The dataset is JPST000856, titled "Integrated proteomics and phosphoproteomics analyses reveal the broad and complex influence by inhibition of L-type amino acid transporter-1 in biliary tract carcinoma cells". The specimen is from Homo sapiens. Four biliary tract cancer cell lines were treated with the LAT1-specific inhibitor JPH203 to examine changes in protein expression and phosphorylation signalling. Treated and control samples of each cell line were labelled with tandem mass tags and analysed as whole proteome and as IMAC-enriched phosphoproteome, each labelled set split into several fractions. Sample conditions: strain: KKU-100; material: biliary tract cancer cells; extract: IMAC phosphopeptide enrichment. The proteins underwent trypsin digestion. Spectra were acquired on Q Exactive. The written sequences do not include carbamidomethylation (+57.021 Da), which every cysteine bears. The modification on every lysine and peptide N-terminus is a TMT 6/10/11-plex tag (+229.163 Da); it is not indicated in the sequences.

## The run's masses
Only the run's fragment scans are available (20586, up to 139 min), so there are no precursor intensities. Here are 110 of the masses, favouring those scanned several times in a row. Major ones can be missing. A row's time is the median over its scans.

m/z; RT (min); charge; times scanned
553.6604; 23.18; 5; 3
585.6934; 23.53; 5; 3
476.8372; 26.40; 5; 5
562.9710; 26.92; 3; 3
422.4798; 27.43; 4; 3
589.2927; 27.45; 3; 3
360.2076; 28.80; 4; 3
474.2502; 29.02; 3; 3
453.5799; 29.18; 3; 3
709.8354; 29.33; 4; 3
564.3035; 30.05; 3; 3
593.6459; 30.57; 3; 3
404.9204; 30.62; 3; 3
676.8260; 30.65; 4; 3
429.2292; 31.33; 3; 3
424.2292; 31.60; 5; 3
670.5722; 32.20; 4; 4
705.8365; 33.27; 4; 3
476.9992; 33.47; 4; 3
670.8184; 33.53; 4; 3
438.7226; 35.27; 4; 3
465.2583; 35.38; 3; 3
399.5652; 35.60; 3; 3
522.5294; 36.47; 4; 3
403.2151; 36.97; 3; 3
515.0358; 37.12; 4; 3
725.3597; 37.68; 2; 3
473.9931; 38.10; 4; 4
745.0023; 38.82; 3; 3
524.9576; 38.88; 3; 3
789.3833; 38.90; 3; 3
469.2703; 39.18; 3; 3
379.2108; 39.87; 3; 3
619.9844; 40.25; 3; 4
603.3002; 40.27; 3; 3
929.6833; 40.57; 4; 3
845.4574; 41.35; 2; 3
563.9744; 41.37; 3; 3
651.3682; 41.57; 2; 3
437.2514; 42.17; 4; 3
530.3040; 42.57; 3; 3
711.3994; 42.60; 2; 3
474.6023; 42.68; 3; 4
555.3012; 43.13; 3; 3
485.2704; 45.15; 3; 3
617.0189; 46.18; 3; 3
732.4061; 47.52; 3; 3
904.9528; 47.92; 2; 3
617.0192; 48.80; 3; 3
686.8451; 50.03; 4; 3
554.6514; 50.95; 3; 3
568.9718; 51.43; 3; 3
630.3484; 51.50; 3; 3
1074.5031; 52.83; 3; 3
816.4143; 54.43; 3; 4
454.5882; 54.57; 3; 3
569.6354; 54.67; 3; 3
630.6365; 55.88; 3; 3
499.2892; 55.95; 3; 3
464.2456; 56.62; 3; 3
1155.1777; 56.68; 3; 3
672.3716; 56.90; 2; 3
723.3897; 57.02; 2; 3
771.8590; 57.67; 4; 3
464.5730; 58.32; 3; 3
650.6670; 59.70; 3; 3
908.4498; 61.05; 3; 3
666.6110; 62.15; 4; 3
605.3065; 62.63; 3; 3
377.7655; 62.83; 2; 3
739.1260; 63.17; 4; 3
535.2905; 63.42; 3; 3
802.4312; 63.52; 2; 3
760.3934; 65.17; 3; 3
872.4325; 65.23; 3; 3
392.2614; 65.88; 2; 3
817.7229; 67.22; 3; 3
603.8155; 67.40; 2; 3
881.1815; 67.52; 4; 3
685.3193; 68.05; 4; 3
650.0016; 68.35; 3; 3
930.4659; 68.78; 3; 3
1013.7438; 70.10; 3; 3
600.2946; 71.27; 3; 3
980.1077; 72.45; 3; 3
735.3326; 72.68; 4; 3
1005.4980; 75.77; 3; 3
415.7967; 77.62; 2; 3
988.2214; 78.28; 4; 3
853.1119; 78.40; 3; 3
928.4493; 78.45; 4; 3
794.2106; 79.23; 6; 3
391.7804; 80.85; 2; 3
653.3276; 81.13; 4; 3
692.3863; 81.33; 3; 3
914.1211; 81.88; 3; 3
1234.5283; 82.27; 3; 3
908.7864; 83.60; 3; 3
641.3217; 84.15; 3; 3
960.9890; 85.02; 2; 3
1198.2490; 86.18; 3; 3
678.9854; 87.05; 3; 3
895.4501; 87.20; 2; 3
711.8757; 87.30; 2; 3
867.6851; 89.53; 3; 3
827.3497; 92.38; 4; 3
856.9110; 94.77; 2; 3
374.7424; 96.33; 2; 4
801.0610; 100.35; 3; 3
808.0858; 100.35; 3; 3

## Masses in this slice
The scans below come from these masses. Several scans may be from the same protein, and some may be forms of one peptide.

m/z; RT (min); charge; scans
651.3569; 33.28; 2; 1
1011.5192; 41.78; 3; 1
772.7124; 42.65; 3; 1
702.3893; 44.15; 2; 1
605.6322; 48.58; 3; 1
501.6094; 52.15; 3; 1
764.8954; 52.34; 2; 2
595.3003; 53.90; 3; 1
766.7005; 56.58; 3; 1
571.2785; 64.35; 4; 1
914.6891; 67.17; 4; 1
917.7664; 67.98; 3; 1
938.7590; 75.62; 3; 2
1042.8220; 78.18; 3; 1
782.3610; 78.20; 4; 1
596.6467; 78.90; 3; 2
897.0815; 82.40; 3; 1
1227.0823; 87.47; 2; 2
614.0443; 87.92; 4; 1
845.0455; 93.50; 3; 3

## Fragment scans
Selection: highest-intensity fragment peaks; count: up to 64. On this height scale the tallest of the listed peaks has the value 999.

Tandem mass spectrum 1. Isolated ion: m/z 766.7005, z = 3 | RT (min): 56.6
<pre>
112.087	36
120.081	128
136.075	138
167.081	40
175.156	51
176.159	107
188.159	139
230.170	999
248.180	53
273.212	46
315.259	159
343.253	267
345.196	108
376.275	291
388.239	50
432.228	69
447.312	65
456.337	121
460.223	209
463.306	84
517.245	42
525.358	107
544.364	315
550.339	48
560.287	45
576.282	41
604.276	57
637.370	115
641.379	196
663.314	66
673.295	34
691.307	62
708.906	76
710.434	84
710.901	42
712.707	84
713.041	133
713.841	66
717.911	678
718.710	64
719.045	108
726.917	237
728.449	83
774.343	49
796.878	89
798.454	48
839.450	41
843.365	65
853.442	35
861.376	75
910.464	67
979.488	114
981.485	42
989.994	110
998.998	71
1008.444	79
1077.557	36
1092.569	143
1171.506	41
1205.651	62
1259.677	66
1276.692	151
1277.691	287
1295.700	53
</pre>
Peptide candidates:
- DDGSSM[Oxidation]S[Phospho]FYVRPSPAK [50%]
- DDGSSM[Oxidation]SFY[Phospho]VRPSPAK [35%]
- DDGSSM[Oxidation]SFYVRPS[Phospho]PAK [10%]
Marked peaks, assuming the first:
- Imm-R-NH3, 112.087
- Imm-F, 120.081
- Imm-Y, 136.075
- cleaved tag, 230.170
- b1, 345.196
- y1, 376.275
- a2, 432.228
- y2, 447.312
- b2, 460.223
- b3, 517.245
- y3, 544.364
- a4, 576.282
- b4, 604.276
- a5, 663.314
- b5-H2O, 673.295
- b5, 691.307
- y5-H2O, 710.434
- y5, 728.449
- b6-CH4SO, 774.343

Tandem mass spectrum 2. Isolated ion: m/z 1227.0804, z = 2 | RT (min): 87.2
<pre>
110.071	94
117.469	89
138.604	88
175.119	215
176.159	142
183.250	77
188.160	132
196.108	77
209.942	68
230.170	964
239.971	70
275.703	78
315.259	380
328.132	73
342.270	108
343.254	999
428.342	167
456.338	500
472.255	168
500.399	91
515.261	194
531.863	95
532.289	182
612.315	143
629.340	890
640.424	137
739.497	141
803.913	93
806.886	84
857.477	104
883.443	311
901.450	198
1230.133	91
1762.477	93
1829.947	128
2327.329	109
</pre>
Peptide candidates:
- LLPSVWSESEDGAGS[Phospho]PPPYR [45%]
- LLPSVWS[Phospho]ESEDGAGSPPPYR [25%]
- LLPSVWSES[Phospho]EDGAGSPPPYR [15%]
Marked peaks, assuming the first:
- y1, 175.119
- cleaved tag, 230.170
- a1, 315.259
- b1, 343.254
- a2, 428.342
- b2, 456.338
- y4-NH3, 515.261
- y4, 532.289
- y5-NH3, 612.315
- y5, 629.340
- b4, 640.424
- b5, 739.497
- y9-H3PO4, 883.443

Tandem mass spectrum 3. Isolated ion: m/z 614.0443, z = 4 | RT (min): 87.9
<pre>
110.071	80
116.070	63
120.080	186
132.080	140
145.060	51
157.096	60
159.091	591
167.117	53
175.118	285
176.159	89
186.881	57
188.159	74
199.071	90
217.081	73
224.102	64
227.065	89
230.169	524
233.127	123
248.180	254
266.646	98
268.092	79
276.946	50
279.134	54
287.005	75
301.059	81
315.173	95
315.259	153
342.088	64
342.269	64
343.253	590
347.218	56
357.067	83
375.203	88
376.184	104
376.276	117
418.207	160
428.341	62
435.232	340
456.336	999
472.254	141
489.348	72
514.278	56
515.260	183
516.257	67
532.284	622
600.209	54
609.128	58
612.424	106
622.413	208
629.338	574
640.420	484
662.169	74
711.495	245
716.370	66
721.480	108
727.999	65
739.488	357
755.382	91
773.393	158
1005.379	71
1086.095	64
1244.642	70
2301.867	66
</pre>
Peptide candidates:
- LLPSVWS[Phospho]ESEDGAGSPPPYR [55%]
- LLPSVWSES[Phospho]EDGAGSPPPYR [40%]
Marked peaks, assuming the first:
- GS internal, 145.060
- Imm-W, 159.091
- y1, 175.118
- ES-H2O internal, 199.071
- ES internal, 217.081
- cleaved tag, 230.169
- y4++, 266.646
- y5++, 315.173
- a1, 315.259
- b1, 343.253
- y3-NH3, 418.207
- a2, 428.341
- y3, 435.232
- b2, 456.336
- y4-H2O, 514.278
- y4-NH3, 515.260
- y4, 532.284
- a4, 612.424
- b4-H2O, 622.413
- y5, 629.338
- b4, 640.420
- a5, 711.495
- y6, 716.370
- b5-H2O, 721.480
- b5, 739.488
- y7-H2O, 755.382
- y7, 773.393

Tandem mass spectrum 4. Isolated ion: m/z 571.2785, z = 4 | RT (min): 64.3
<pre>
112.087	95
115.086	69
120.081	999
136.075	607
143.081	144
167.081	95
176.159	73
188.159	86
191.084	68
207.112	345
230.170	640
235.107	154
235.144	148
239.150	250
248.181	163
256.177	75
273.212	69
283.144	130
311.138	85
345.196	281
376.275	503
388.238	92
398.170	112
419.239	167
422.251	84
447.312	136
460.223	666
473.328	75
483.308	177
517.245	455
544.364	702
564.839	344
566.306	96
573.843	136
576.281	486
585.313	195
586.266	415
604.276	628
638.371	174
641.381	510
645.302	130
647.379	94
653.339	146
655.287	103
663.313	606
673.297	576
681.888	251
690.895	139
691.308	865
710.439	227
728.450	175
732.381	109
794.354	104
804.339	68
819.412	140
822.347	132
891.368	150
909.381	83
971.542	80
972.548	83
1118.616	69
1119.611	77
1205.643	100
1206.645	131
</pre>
Peptide candidates:
- DDGSSMSFYVRPS[Phospho]PAK [98%]
Marked peaks:
- Imm-R-NH3, 112.087
- Imm-F, 120.081
- Imm-Y, 136.075
- SF-CO internal, 207.112
- cleaved tag, 230.170
- SF internal, 235.107
- VR internal, 256.177
- FY-CO internal, 283.144
- FY internal, 311.138
- b1, 345.196
- y1, 376.275
- SFY internal, 398.170
- YVR internal, 419.239
- y2, 447.312
- b2, 460.223
- y7-H3PO4++, 483.308
- b3, 517.245
- y3, 544.364
- y8-H3PO4++, 564.839
- FYVR internal, 566.306
- a4, 576.281
- b4-H2O, 586.266
- b4, 604.276
- y9-H3PO4++, 638.371
- a5, 663.313
- b5-H2O, 673.297
- y10-H3PO4++, 681.888
- b5, 691.308
- y5-H3PO4, 710.439
- a6, 794.354
- b6-H2O, 804.339
- b6, 822.347
- b7-H2O, 891.368
- b7, 909.381

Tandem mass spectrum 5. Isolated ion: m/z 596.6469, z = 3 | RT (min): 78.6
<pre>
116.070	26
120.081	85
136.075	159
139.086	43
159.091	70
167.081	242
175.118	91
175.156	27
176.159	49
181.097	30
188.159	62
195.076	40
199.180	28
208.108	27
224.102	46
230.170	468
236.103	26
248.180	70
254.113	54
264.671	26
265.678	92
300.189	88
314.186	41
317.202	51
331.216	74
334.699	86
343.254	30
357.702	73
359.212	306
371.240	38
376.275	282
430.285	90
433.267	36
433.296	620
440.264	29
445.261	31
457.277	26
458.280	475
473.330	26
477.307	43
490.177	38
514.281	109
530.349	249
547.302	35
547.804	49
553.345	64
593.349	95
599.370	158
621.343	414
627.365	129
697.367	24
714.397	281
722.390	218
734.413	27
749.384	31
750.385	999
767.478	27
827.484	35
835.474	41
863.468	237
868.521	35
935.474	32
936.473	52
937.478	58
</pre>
Peptide candidates:
- EVYELLDS[Phospho]PGK [99%]
Marked peaks:
- Imm-Y, 136.075
- cleaved tag, 230.170
- y3++, 265.678
- y4-H3PO4++, 300.189
- a1, 331.216
- y5-H3PO4++, 357.702
- b1, 359.212
- y1, 376.275
- a2, 430.285
- y2, 433.296
- b2, 458.280
- y3, 530.349
- a3, 593.349
- y4-H3PO4, 599.370
- b3, 621.343
- y5-H3PO4, 714.397
- a4, 722.390
- b4, 750.385
- y6-H3PO4, 827.484
- a5, 835.474
- b5, 863.468

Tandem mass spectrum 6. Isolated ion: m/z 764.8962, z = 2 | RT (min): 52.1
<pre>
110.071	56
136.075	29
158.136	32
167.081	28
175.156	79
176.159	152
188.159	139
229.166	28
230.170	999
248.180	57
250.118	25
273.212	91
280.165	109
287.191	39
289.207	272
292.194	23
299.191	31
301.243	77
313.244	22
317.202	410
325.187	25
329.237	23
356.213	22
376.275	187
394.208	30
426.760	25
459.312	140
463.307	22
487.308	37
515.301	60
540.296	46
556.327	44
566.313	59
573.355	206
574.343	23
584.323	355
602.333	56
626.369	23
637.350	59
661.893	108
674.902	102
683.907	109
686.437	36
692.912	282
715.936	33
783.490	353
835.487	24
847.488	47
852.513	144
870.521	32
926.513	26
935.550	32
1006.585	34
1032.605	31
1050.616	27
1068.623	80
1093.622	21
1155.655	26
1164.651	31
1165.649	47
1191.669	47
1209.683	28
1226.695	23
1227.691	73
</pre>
Peptide candidates:
- SPTS[Phospho]PLNM[Oxidation]K [99%]
Marked peaks:
- cleaved tag, 230.170
- a1, 289.207
- b1, 317.202
- PLN internal, 325.187
- y1, 376.275
- y2-CH4SO, 459.312
- a3, 487.308
- b3, 515.301
- y3-CH4SO, 573.355
- b4-H3PO4, 584.323
- y3, 637.350
- y4-CH4SO, 686.437
- y5-CH4SO, 783.490
- y5, 847.488

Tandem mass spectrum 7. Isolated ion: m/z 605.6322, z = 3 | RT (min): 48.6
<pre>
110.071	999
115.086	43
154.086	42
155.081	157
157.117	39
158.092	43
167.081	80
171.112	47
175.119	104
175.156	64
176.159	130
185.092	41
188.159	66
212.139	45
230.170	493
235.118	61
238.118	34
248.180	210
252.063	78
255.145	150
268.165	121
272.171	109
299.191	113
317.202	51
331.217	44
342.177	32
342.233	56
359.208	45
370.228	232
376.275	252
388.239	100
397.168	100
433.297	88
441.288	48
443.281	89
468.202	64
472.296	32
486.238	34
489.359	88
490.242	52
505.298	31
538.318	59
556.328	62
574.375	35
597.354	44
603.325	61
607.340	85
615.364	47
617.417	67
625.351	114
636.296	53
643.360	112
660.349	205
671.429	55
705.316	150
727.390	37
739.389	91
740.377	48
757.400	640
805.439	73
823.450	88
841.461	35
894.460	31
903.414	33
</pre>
Peptide candidates:
- S[Phospho]APASPTHPGLMSPR [60%]
- SAPASPT[Phospho]HPGLMSPR [20%]
- SAPAS[Phospho]PTHPGLMSPR [15%]
Marked peaks, assuming the first:
- Imm-H, 110.071
- PG internal, 155.081
- y1-NH3, 158.092
- SP-H2O internal, 167.081
- GL internal, 171.112
- y1, 175.119
- SP internal, 185.092
- cleaved tag, 230.170
- HP internal, 235.118
- y2-NH3, 255.145
- PGL internal, 268.165
- y2, 272.171
- y3-NH3, 342.177
- b2-H3PO4, 370.228
- b1, 397.168
- b2, 468.202
- PGLMS internal, 486.238
- y4, 490.242
- b4-H3PO4, 538.318
- y5, 603.325
- b5-H3PO4, 625.351
- b4, 636.296
- y6, 660.349
- b5-H2O, 705.316
- y7-H2O, 739.389
- y7-NH3, 740.377
- y7, 757.400
- b7-H3PO4, 823.450
- y8, 894.460
- b7-H2O, 903.414

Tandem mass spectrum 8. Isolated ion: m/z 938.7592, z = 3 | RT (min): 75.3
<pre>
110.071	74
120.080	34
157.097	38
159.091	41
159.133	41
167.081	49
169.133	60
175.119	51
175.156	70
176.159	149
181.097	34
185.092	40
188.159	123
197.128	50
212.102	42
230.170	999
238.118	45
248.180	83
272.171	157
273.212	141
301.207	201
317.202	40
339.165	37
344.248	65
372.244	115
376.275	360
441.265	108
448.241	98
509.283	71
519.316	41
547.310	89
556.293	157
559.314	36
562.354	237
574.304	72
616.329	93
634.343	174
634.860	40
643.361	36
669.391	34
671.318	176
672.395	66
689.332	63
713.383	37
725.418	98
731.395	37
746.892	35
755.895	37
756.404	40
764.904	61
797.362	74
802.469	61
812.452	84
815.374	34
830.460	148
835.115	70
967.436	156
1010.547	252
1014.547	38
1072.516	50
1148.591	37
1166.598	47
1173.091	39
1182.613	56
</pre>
Peptide candidates:
- SMVSPVPSPTGTIS[Phospho]VPNSCPAS[Phospho]PR [50%]
- SMVSPVPSPTGT[Phospho]ISVPNSCPAS[Phospho]PR [20%]
- SMVSPVPSPT[Phospho]GTISVPNSCPAS[Phospho]PR [10%]
- SMVSPVPS[Phospho]PTGTISVPNSCPAS[Phospho]PR [5%]
Marked peaks, assuming the first:
- y1, 175.119
- cleaved tag, 230.170
- y2, 272.171
- b1, 317.202
- b2, 448.241
- y5-H3PO4, 509.283
- a3, 519.316
- b3, 547.310
- b4-H2O, 616.329
- b4, 634.343
- b5-H2O, 713.383
- b5, 731.395
- a6, 802.469
- b6-H2O, 812.452
- b6, 830.460
- y9-H3PO4, 967.436
- b8, 1014.547

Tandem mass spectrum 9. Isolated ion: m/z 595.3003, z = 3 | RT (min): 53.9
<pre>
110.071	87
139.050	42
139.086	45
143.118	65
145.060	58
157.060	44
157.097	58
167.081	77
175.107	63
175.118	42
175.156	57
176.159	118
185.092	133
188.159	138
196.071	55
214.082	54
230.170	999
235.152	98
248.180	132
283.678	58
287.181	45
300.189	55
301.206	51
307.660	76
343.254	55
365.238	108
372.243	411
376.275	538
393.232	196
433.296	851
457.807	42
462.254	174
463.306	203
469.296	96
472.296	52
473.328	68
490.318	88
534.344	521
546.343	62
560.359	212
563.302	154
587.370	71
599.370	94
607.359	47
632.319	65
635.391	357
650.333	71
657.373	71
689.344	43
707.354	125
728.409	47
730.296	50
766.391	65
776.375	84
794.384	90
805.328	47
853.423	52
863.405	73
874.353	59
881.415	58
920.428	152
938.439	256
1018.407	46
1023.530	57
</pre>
Peptide candidates:
- YS[Phospho]TSGSSGLTTGK [85%]
- YST[Phospho]SGSSGLTTGK [10%]
Marked peaks, assuming the first:
- SG internal, 145.060
- cleaved tag, 230.170
- a1, 365.238
- y1, 376.275
- b1, 393.232
- y2, 433.296
- b2-H3PO4, 462.254
- y3, 534.344
- b3-H3PO4, 563.302
- y4, 635.391
- b4-H3PO4, 650.333
- b5-H3PO4, 707.354
- b4-H2O, 730.296
- b6-H3PO4, 794.384
- b5, 805.328
- b6-H2O, 874.353
- b7-H3PO4, 881.415
- b8-H3PO4, 938.439
- b8-H2O, 1018.407

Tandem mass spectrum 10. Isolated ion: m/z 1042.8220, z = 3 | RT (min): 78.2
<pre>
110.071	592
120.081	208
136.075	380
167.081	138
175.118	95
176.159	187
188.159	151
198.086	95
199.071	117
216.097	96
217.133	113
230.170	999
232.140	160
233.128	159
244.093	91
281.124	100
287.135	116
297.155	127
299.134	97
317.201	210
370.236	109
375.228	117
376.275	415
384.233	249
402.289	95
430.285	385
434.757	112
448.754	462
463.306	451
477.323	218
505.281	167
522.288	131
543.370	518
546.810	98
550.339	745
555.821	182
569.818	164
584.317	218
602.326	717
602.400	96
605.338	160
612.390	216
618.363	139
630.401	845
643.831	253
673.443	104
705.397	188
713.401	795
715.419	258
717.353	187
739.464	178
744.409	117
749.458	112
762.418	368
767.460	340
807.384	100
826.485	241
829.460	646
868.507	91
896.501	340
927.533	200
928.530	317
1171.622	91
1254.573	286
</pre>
Peptide candidates:
- SLLSHEFQDETDT[Phospho]EEETLYSSK [50%]
- SLLSHEFQDET[Phospho]DTEEETLYSSK [45%]
Marked peaks, assuming the first:
- Imm-H, 110.071
- Imm-F, 120.081
- Imm-Y, 136.075
- QD-CO internal, 216.097
- cleaved tag, 230.170
- QD internal, 244.093
- b1, 317.201
- b5-H2O++, 375.228
- y1, 376.275
- b5++, 384.233
- a2, 402.289
- b2, 430.285
- b6++, 448.754
- y2, 463.306
- b7++, 522.288
- b3, 543.370
- y3, 550.339
- b4-H2O, 612.390
- b4, 630.401
- b9++, 643.831
- y4, 713.401
- a5, 739.464
- b5, 767.460
- b12-H2O++, 807.384
- y5, 826.485
- a6, 868.507
- b6, 896.501
- y6, 927.533
- b8, 1171.622

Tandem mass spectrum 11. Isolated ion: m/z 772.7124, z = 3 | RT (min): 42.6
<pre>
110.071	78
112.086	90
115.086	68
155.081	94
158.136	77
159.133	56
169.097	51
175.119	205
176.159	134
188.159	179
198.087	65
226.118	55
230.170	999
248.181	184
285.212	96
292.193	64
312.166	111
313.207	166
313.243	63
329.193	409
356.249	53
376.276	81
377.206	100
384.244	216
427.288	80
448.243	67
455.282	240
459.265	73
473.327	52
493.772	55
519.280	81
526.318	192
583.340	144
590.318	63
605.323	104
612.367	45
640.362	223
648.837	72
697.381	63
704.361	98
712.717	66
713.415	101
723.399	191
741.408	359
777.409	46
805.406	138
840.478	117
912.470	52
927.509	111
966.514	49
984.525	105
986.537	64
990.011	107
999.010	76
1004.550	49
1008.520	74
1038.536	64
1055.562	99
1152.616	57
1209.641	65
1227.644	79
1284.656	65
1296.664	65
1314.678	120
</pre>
Peptide candidates:
- M[Oxidation]AAAGGTVSGPS[Phospho]SACKPGR [55%]
- M[Oxidation]AAAGGTVSGPSS[Phospho]ACKPGR [35%]
- M[Oxidation]AAAGGTVS[Phospho]GPSSACKPGR [5%]
Marked peaks, assuming the first:
- Imm-R-NH3, 112.086
- y1, 175.119
- cleaved tag, 230.170
- y3-NH3, 312.166
- y3, 329.193
- b1, 377.206
- b2-CH4SO, 384.244
- b2, 448.243
- b3-CH4SO, 455.282
- y6++, 459.265
- y7-H2O++, 493.772
- b3, 519.280
- b4-CH4SO, 526.318
- b5-CH4SO, 583.340
- b4, 590.318
- b6-CH4SO, 640.362
- b6, 704.361
- b7-CH4SO, 741.408
- a7, 777.409
- b7, 805.406
- b8-CH4SO, 840.478
- b9-CH4SO, 927.509
- b10-CH4SO, 984.525
- y7-H2O, 986.537
- y7, 1004.550
- y10-H3PO4, 1227.644
- y11-H3PO4, 1314.678

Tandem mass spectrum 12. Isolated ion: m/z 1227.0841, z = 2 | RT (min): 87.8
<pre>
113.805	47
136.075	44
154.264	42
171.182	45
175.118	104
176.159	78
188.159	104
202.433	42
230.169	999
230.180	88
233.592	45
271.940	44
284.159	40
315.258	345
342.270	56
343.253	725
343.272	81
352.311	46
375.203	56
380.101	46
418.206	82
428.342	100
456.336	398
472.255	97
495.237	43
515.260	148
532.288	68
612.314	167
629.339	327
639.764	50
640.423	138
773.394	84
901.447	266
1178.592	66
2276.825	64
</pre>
Peptide candidates:
- LLPSVWS[Phospho]ESEDGAGSPPPYR [50%]
- LLPSVWSES[Phospho]EDGAGSPPPYR [35%]
Marked peaks, assuming the first:
- Imm-Y, 136.075
- y1, 175.118
- cleaved tag, 230.169
- PSV internal, 284.159
- a1, 315.258
- b1, 343.253
- y3-NH3, 418.206
- a2, 428.342
- b2, 456.336
- y4-NH3, 515.260
- y4, 532.288
- y5-NH3, 612.314
- y5, 629.339
- b4, 640.423
- y7, 773.394
- y9, 901.447

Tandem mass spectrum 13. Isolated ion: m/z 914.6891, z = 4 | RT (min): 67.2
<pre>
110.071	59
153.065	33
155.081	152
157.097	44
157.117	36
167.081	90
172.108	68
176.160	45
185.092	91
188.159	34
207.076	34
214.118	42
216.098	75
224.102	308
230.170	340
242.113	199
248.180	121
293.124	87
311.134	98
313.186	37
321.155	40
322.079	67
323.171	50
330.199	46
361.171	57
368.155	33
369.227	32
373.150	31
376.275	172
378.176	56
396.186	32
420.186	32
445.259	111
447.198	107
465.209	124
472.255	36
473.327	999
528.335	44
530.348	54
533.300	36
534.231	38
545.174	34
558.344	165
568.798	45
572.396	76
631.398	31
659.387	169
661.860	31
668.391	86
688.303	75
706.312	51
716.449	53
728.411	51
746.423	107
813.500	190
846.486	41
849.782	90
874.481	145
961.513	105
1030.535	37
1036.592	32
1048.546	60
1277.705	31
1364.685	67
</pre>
Peptide candidates:
- TNLTSQSSTTNLPGS[Phospho]PGSPGSPGSPGS[Phospho]PGSVPK [20%]
- TNLTSQSSTTNLPGSPGS[Phospho]PGSPGSPGS[Phospho]PGSVPK [20%]
- TNLTSQSSTTNLPGSPGSPGS[Phospho]PGSPGS[Phospho]PGSVPK [15%]
- TNLTSQSSTTNLPGS[Phospho]PGSPGSPGS[Phospho]PGSPGSVPK [5%]
Marked peaks, assuming the first:
- PG internal, 155.081
- SP-CO internal, 157.097
- SP-H2O internal, 167.081
- SP internal, 185.092
- SQ internal, 216.098
- PGS-H2O internal, 224.102
- cleaved tag, 230.170
- PGS internal, 242.113
- PGS[Phospho] internal, 322.079
- y1, 376.275
- PGSPG internal, 396.186
- b2, 445.259
- y2, 473.327
- a3, 530.348
- b3, 558.344
- y3, 572.396
- a4, 631.398
- b4, 659.387
- y5, 716.449
- b5-H2O, 728.411
- b5, 746.423
- y6, 813.500
- a6, 846.486
- b6, 874.481
- b7, 961.513
- b8-H2O, 1030.535
- y9-H3PO4, 1036.592
- b8, 1048.546
- y12-H3PO4, 1277.705
- b11, 1364.685

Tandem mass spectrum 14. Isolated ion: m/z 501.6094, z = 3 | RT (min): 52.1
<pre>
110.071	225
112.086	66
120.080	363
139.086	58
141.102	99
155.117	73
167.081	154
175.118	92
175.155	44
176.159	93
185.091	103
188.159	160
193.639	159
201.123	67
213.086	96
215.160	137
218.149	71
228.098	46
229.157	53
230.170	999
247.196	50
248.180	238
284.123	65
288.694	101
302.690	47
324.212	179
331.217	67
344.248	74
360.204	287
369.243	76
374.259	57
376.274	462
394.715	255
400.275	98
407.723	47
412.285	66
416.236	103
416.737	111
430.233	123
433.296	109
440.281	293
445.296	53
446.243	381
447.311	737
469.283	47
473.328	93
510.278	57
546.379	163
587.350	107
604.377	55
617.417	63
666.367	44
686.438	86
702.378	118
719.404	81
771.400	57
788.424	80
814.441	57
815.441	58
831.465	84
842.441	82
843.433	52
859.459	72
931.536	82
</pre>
Peptide candidates:
- RAFDS[Phospho]AVAK [99%]
Marked peaks:
- Imm-R-NH3, 112.086
- Imm-F, 120.080
- b1++, 193.639
- b2++, 229.157
- cleaved tag, 230.170
- b3++, 302.690
- b4++, 360.204
- y1, 376.274
- b5-H3PO4++, 394.715
- b6-H3PO4++, 430.233
- b2-NH3, 440.281
- y2, 447.311
- y3, 546.379
- b3-NH3, 587.350
- b3, 604.377
- y4, 617.417
- y5-H3PO4, 686.438
- b4-NH3, 702.378
- b4, 719.404
- b5-H3PO4, 788.424
- b6-H3PO4, 859.459

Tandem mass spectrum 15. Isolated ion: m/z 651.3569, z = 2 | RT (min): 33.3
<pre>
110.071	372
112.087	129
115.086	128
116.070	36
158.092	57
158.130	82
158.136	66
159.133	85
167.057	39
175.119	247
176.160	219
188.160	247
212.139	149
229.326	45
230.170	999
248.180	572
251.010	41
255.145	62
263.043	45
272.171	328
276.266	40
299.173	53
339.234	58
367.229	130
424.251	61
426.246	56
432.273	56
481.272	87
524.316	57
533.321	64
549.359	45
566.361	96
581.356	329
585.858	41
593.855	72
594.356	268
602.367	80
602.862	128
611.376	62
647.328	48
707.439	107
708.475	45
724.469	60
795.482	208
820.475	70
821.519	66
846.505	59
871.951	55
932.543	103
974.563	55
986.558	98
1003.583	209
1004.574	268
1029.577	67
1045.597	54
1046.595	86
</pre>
Peptide candidates:
- HGGLIRS[Phospho]PR [99%]
Marked peaks:
- Imm-H, 110.071
- Imm-R-NH3, 112.087
- y1-NH3, 158.092
- y1, 175.119
- cleaved tag, 230.170
- y2-NH3, 255.145
- y2, 272.171
- a1, 339.234
- b1, 367.229
- b2, 424.251
- b6++, 432.273
- b3, 481.272
- a4, 566.361
- b4, 594.356
- parent-H3PO4++, 602.367
- b5, 707.439

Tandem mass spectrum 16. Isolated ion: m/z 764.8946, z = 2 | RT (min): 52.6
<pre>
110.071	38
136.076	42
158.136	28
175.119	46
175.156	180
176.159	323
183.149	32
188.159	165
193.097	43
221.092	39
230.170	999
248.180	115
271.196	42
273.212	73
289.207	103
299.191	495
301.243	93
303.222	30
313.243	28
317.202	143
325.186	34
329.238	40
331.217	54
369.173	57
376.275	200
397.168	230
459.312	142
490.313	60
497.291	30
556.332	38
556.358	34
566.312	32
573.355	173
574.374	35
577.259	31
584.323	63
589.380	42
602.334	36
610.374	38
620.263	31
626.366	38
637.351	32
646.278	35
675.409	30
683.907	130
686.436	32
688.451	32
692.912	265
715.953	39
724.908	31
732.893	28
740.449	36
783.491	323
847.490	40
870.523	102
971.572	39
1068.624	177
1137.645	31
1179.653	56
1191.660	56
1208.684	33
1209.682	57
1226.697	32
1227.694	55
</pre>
The same precursor as scan 6. A modification may sit on another residue here, which would move the fragments between the two sites. Shared peaks include that scan's y1, y3 and y5.
Peptide candidates:
- S[Phospho]PTSPLNM[Oxidation]K [80%]
- SPTS[Phospho]PLNM[Oxidation]K [10%]
Marked peaks, assuming the first:
- cleaved tag, 230.170
- a1, 369.173
- y1, 376.275
- b1, 397.168
- y2-CH4SO, 459.312
- b3-H3PO4, 497.291
- y3-CH4SO, 573.355
- b3-H2O, 577.259
- b4-H3PO4, 584.323
- y3, 637.351
- y4-CH4SO, 686.436
- parent-CH4SO++, 732.893
- y5-CH4SO, 783.491
- y5, 847.490
- y6-CH4SO, 870.523
- y7-CH4SO, 971.572
- y8-CH4SO, 1068.624

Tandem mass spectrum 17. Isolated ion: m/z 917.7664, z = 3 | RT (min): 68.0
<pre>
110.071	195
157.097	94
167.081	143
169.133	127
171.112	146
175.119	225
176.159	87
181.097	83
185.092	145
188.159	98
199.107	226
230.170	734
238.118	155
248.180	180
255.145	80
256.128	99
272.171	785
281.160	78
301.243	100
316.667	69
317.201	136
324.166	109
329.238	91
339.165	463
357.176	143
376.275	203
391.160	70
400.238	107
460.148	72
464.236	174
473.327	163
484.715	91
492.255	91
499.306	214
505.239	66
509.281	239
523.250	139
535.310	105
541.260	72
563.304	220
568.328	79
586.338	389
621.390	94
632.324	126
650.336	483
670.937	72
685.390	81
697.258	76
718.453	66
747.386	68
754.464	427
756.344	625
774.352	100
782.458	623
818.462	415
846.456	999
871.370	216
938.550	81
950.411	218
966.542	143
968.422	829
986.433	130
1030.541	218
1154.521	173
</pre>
Peptide candidates:
- SM[Oxidation]VSPVPSPTGTISVPN[Deamidated]SCPAS[Phospho]PR [90%]
Marked peaks:
- SP-CO internal, 157.097
- SP-H2O internal, 167.081
- PT-CO internal, 171.112
- y1, 175.119
- PT-H2O internal, 181.097
- SP internal, 185.092
- PT internal, 199.107
- cleaved tag, 230.170
- PTG-H2O internal, 238.118
- y2-NH3, 255.145
- PTG internal, 256.128
- y2, 272.171
- b1, 317.201
- PTGT internal, 357.176
- b2-CH4SO, 400.238
- PN[Deamidated]SC internal, 460.148
- b2, 464.236
- y9-H3PO4++, 484.715
- b3-CH4SO, 499.306
- y5-H3PO4, 509.281
- a3, 535.310
- PSPTGT internal, 541.260
- b3, 563.304
- b4-CH4SO, 586.338
- b4-H2O, 632.324
- b4, 650.336
- b5, 747.386
- y7-H3PO4, 756.344
- b6-CH4SO, 782.458
- a6, 818.462
- b6, 846.456
- y8-H3PO4, 871.370
- b8-CH4SO, 966.542
- y9-H3PO4, 968.422
- b8, 1030.541
- y11-H3PO4, 1154.521

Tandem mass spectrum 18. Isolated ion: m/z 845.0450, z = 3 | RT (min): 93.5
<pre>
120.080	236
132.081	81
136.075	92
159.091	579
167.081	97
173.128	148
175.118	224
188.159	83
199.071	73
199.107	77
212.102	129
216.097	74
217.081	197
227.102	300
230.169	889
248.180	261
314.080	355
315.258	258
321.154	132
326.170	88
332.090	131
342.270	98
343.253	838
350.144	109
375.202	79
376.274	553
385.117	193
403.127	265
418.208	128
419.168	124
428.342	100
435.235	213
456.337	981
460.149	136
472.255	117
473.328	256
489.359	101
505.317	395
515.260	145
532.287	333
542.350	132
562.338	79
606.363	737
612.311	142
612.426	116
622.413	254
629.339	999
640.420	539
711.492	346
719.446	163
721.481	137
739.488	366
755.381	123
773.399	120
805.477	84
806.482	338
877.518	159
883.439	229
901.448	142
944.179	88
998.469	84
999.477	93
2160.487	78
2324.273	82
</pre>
Peptide candidates:
- LLPSVWS[Phospho]ES[Phospho]EDGAGSPPPYR [40%]
- LLPSVWS[Phospho]ESEDGAGS[Phospho]PPPYR [40%]
- LLPSVWSES[Phospho]EDGAGS[Phospho]PPPYR [15%]
Marked peaks, assuming the first:
- Imm-Y, 136.075
- Imm-W, 159.091
- y1, 175.118
- AGS internal, 216.097
- cleaved tag, 230.169
- a1, 315.258
- y2-NH3, 321.154
- b1, 343.253
- y3-NH3, 418.208
- a2, 428.342
- y3, 435.235
- b2, 456.337
- y4-NH3, 515.260
- y4, 532.287
- y5-NH3, 612.311
- a4, 612.426
- b4-H2O, 622.413
- y5, 629.339
- b4, 640.420
- a5, 711.492
- b5-H2O, 721.481
- b5, 739.488
- y7-H2O, 755.381
- y7, 773.399
- y9-H2O, 883.439
- y9, 901.448
- y10-H2O, 998.469
- y10-H2O isotope, 999.477

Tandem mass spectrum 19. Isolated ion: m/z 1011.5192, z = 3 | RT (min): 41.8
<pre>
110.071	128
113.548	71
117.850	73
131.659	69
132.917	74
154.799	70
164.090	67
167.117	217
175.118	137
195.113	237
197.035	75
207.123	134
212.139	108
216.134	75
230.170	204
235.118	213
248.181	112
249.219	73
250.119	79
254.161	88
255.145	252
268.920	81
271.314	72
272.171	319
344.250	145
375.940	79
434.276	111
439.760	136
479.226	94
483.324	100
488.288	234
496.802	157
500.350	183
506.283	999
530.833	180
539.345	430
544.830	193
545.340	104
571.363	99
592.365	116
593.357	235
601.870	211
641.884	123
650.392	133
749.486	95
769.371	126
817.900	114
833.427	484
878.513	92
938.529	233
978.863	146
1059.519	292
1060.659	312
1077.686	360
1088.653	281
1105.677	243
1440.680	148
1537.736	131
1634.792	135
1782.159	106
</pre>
Peptide candidates:
- RRPGAQPLPPPPPSQS[Phospho]PEPTEPHPR picked at isotope +1 [80%]
- RRPGAQPLPPPPPS[Phospho]QSPEPTEPHPR picked at isotope +1 [10%]
Marked peaks, assuming the first:
- Imm-H, 110.071
- PP-CO internal, 167.117
- y1, 175.118
- PP internal, 195.113
- PH-CO internal, 207.123
- cleaved tag, 230.170
- PH internal, 235.118
- y2-H2O, 254.161
- y2-NH3, 255.145
- y2, 272.171
- b6-NH3++, 439.760
- b7-NH3++, 488.288
- b7++, 496.802
- y4, 506.283
- b8-NH3++, 544.830
- b9-NH3++, 593.357
- b9++, 601.870
- b10-NH3++, 641.884
- b10++, 650.392
- y14-H3PO4++, 769.371
- y15-H3PO4++, 817.900
- y7, 833.427
- b6-NH3, 878.513
- y9, 1059.519
- a8, 1077.686
- b8-NH3, 1088.653
- b8, 1105.677
- y13-H3PO4, 1440.680
- y14-H3PO4, 1537.736
- y15-H3PO4, 1634.792

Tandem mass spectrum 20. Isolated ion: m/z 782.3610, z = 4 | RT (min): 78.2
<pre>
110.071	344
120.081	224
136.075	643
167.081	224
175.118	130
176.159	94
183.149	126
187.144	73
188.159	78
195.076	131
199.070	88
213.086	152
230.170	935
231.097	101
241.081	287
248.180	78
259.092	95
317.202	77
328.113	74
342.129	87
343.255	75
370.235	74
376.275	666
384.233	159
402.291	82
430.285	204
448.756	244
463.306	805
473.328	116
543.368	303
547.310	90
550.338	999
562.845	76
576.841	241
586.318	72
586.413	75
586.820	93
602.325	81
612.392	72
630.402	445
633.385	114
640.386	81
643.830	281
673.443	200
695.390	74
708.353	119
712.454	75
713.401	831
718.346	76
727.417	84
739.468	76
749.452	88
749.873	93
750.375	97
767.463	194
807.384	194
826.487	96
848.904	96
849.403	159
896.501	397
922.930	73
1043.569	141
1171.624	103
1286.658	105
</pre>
Peptide candidates:
- SLLSHEFQDETDT[Phospho]EEETLYSSK [35%]
- SLLSHEFQDETDTEEET[Phospho]LYSSK [30%]
- SLLSHEFQDET[Phospho]DTEEETLYSSK [25%]
Marked peaks, assuming the first:
- Imm-H, 110.071
- Imm-F, 120.081
- Imm-Y, 136.075
- ET-H2O internal, 213.086
- cleaved tag, 230.170
- ET internal, 231.097
- EE-H2O internal, 241.081
- EE internal, 259.092
- b1, 317.202
- y1, 376.275
- b5++, 384.233
- a2, 402.291
- b2, 430.285
- b6++, 448.756
- y2, 463.306
- b3, 543.368
- y3, 550.338
- b8++, 586.318
- b8++ isotope, 586.820
- b4-H2O, 612.392
- b4, 630.402
- b9++, 643.830
- y4-H2O, 695.390
- b10++, 708.353
- y4, 713.401
- a5, 739.468
- b5-H2O, 749.452
- b11-H2O++, 749.873
- b11-H2O++ isotope, 750.375
- b5, 767.463
- b12-H2O++, 807.384
- y5, 826.487
- b6, 896.501
- b7, 1043.569
- b8, 1171.624
- b9, 1286.658

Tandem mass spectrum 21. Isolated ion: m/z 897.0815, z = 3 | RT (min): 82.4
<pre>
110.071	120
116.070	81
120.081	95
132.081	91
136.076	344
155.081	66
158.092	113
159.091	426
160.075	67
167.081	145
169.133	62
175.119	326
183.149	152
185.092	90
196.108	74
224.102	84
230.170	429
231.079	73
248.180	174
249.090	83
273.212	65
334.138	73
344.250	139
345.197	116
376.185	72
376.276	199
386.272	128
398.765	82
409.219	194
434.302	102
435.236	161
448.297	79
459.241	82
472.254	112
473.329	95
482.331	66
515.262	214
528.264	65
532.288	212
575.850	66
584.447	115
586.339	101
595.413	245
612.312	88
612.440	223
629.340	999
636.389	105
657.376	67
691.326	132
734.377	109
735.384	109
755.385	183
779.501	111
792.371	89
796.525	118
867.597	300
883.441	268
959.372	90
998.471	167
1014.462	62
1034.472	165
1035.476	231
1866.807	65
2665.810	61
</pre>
Peptide candidates:
- RLLPSVWS[Phospho]ESEDGAGS[Phospho]PPPYR [95%]
Marked peaks:
- Imm-Y, 136.076
- y1-NH3, 158.092
- Imm-W, 159.091
- PS-H2O internal, 167.081
- y1, 175.119
- PS internal, 185.092
- cleaved tag, 230.170
- b1, 386.272
- b5++, 398.765
- y3, 435.236
- b6++, 448.297
- b2-NH3, 482.331
- y4-NH3, 515.262
- y4, 532.288
- b8-H3PO4++, 575.850
- a3, 584.447
- b3-NH3, 595.413
- y5-NH3, 612.312
- b3, 612.440
- y5, 629.340
- y7-H3PO4, 755.385
- b5-NH3, 779.501
- b5, 796.525
- y9-H3PO4, 883.441
- y10-H3PO4, 998.471

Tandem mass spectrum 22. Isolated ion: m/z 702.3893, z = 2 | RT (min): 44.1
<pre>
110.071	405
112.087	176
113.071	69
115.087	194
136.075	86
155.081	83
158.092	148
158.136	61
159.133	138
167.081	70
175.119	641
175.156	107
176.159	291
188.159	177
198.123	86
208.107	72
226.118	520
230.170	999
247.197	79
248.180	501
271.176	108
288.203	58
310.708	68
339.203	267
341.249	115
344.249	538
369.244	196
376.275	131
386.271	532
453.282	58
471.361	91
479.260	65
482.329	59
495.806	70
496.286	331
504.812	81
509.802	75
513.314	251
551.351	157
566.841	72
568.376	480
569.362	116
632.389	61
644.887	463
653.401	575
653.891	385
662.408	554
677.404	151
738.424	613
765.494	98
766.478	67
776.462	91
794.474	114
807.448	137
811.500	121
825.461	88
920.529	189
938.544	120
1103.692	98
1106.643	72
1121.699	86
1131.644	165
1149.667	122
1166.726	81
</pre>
Peptide candidates:
- RLS[Phospho]PQPQIR [99%]
Marked peaks:
- Imm-R-NH3, 112.087
- y1-NH3, 158.092
- y1, 175.119
- cleaved tag, 230.170
- y2-NH3, 271.176
- y2, 288.203
- PQI internal, 339.203
- b1, 386.271
- a2, 471.361
- b2-NH3, 482.329
- y4-NH3, 496.286
- b7-H3PO4++, 509.802
- y4, 513.314
- b3-H3PO4, 568.376
- parent-H3PO4++, 653.401
- y6, 738.424
- y7-H3PO4, 807.448
- y8-H3PO4, 920.529

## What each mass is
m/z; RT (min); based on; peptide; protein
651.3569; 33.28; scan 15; HGGLIRS[Phospho]PR; U2AF2
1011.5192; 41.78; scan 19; RRPGAQPLPPPPPSQS[Phospho]PEPTEPHPR picked at isotope +1 (site uncertain); MBD1
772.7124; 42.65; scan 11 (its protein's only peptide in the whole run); M[Oxidation]AAAGGTVSGPS[Phospho]SACKPGR (site uncertain); HECTD1 (rests on one peptide)
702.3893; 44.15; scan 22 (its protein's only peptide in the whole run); RLS[Phospho]PQPQIR; CCDC14 (rests on one peptide)
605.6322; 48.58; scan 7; S[Phospho]APASPTHPGLMSPR (site uncertain); FOXK1
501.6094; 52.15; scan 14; RAFDS[Phospho]AVAK; IMMT
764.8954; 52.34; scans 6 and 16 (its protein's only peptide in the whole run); SPTS[Phospho]PLNM[Oxidation]K; SMARCA1 (rests on one peptide)
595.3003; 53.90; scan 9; YS[Phospho]TSGSSGLTTGK (site uncertain); IMMT
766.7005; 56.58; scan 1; DDGSSM[Oxidation]S[Phospho]FYVRPSPAK (site uncertain); TERF2IP
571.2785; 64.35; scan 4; DDGSSMSFYVRPS[Phospho]PAK; TERF2IP
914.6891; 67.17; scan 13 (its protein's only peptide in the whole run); TNLTSQSSTTNLPGS[Phospho]PGSPGSPGSPGS[Phospho]PGSVPK (only a guess); PPP4R3A, if the peptide is right (rests on one peptide)
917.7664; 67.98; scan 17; SM[Oxidation]VSPVPSPTGTISVPN[Deamidated]SCPAS[Phospho]PR; FOXK1
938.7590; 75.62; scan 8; SMVSPVPSPTGTIS[Phospho]VPNSCPAS[Phospho]PR (site uncertain); FOXK1
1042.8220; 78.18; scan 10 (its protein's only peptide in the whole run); SLLSHEFQDETDT[Phospho]EEETLYSSK (site uncertain); CPD (rests on one peptide)
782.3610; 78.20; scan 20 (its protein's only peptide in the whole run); SLLSHEFQDETDT[Phospho]EEETLYSSK (site uncertain); CPD (rests on one peptide)
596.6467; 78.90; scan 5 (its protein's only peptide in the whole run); EVYELLDS[Phospho]PGK; PAICS (rests on one peptide)
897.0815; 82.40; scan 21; RLLPSVWS[Phospho]ESEDGAGS[Phospho]PPPYR; MBD1
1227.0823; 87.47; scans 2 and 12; LLPSVWS[Phospho]ESEDGAGSPPPYR (site uncertain); MBD1
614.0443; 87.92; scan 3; LLPSVWS[Phospho]ESEDGAGSPPPYR (site uncertain); MBD1
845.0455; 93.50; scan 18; LLPSVWS[Phospho]ES[Phospho]EDGAGSPPPYR (site uncertain); MBD1

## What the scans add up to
- Scans 2, 3, 12, 18, 19 and 21: 3 peptides of Methyl-CpG-binding domain protein 1 (MBD1, Q9UIS9). These scans cover residues 282-306 and 384-404 of its 605 residues.
- Scans 7, 8 and 17: 2 peptides of Forkhead box protein K1 (FOXK1, P85037). These scans cover residues 236-259 and 416-430 of its 733 residues.
- Scans 9 and 14: 2 peptides of MICOS complex subunit MIC60 (IMMT, Q16891). These scans cover residues 33-45 and 443-451 of its 758 residues.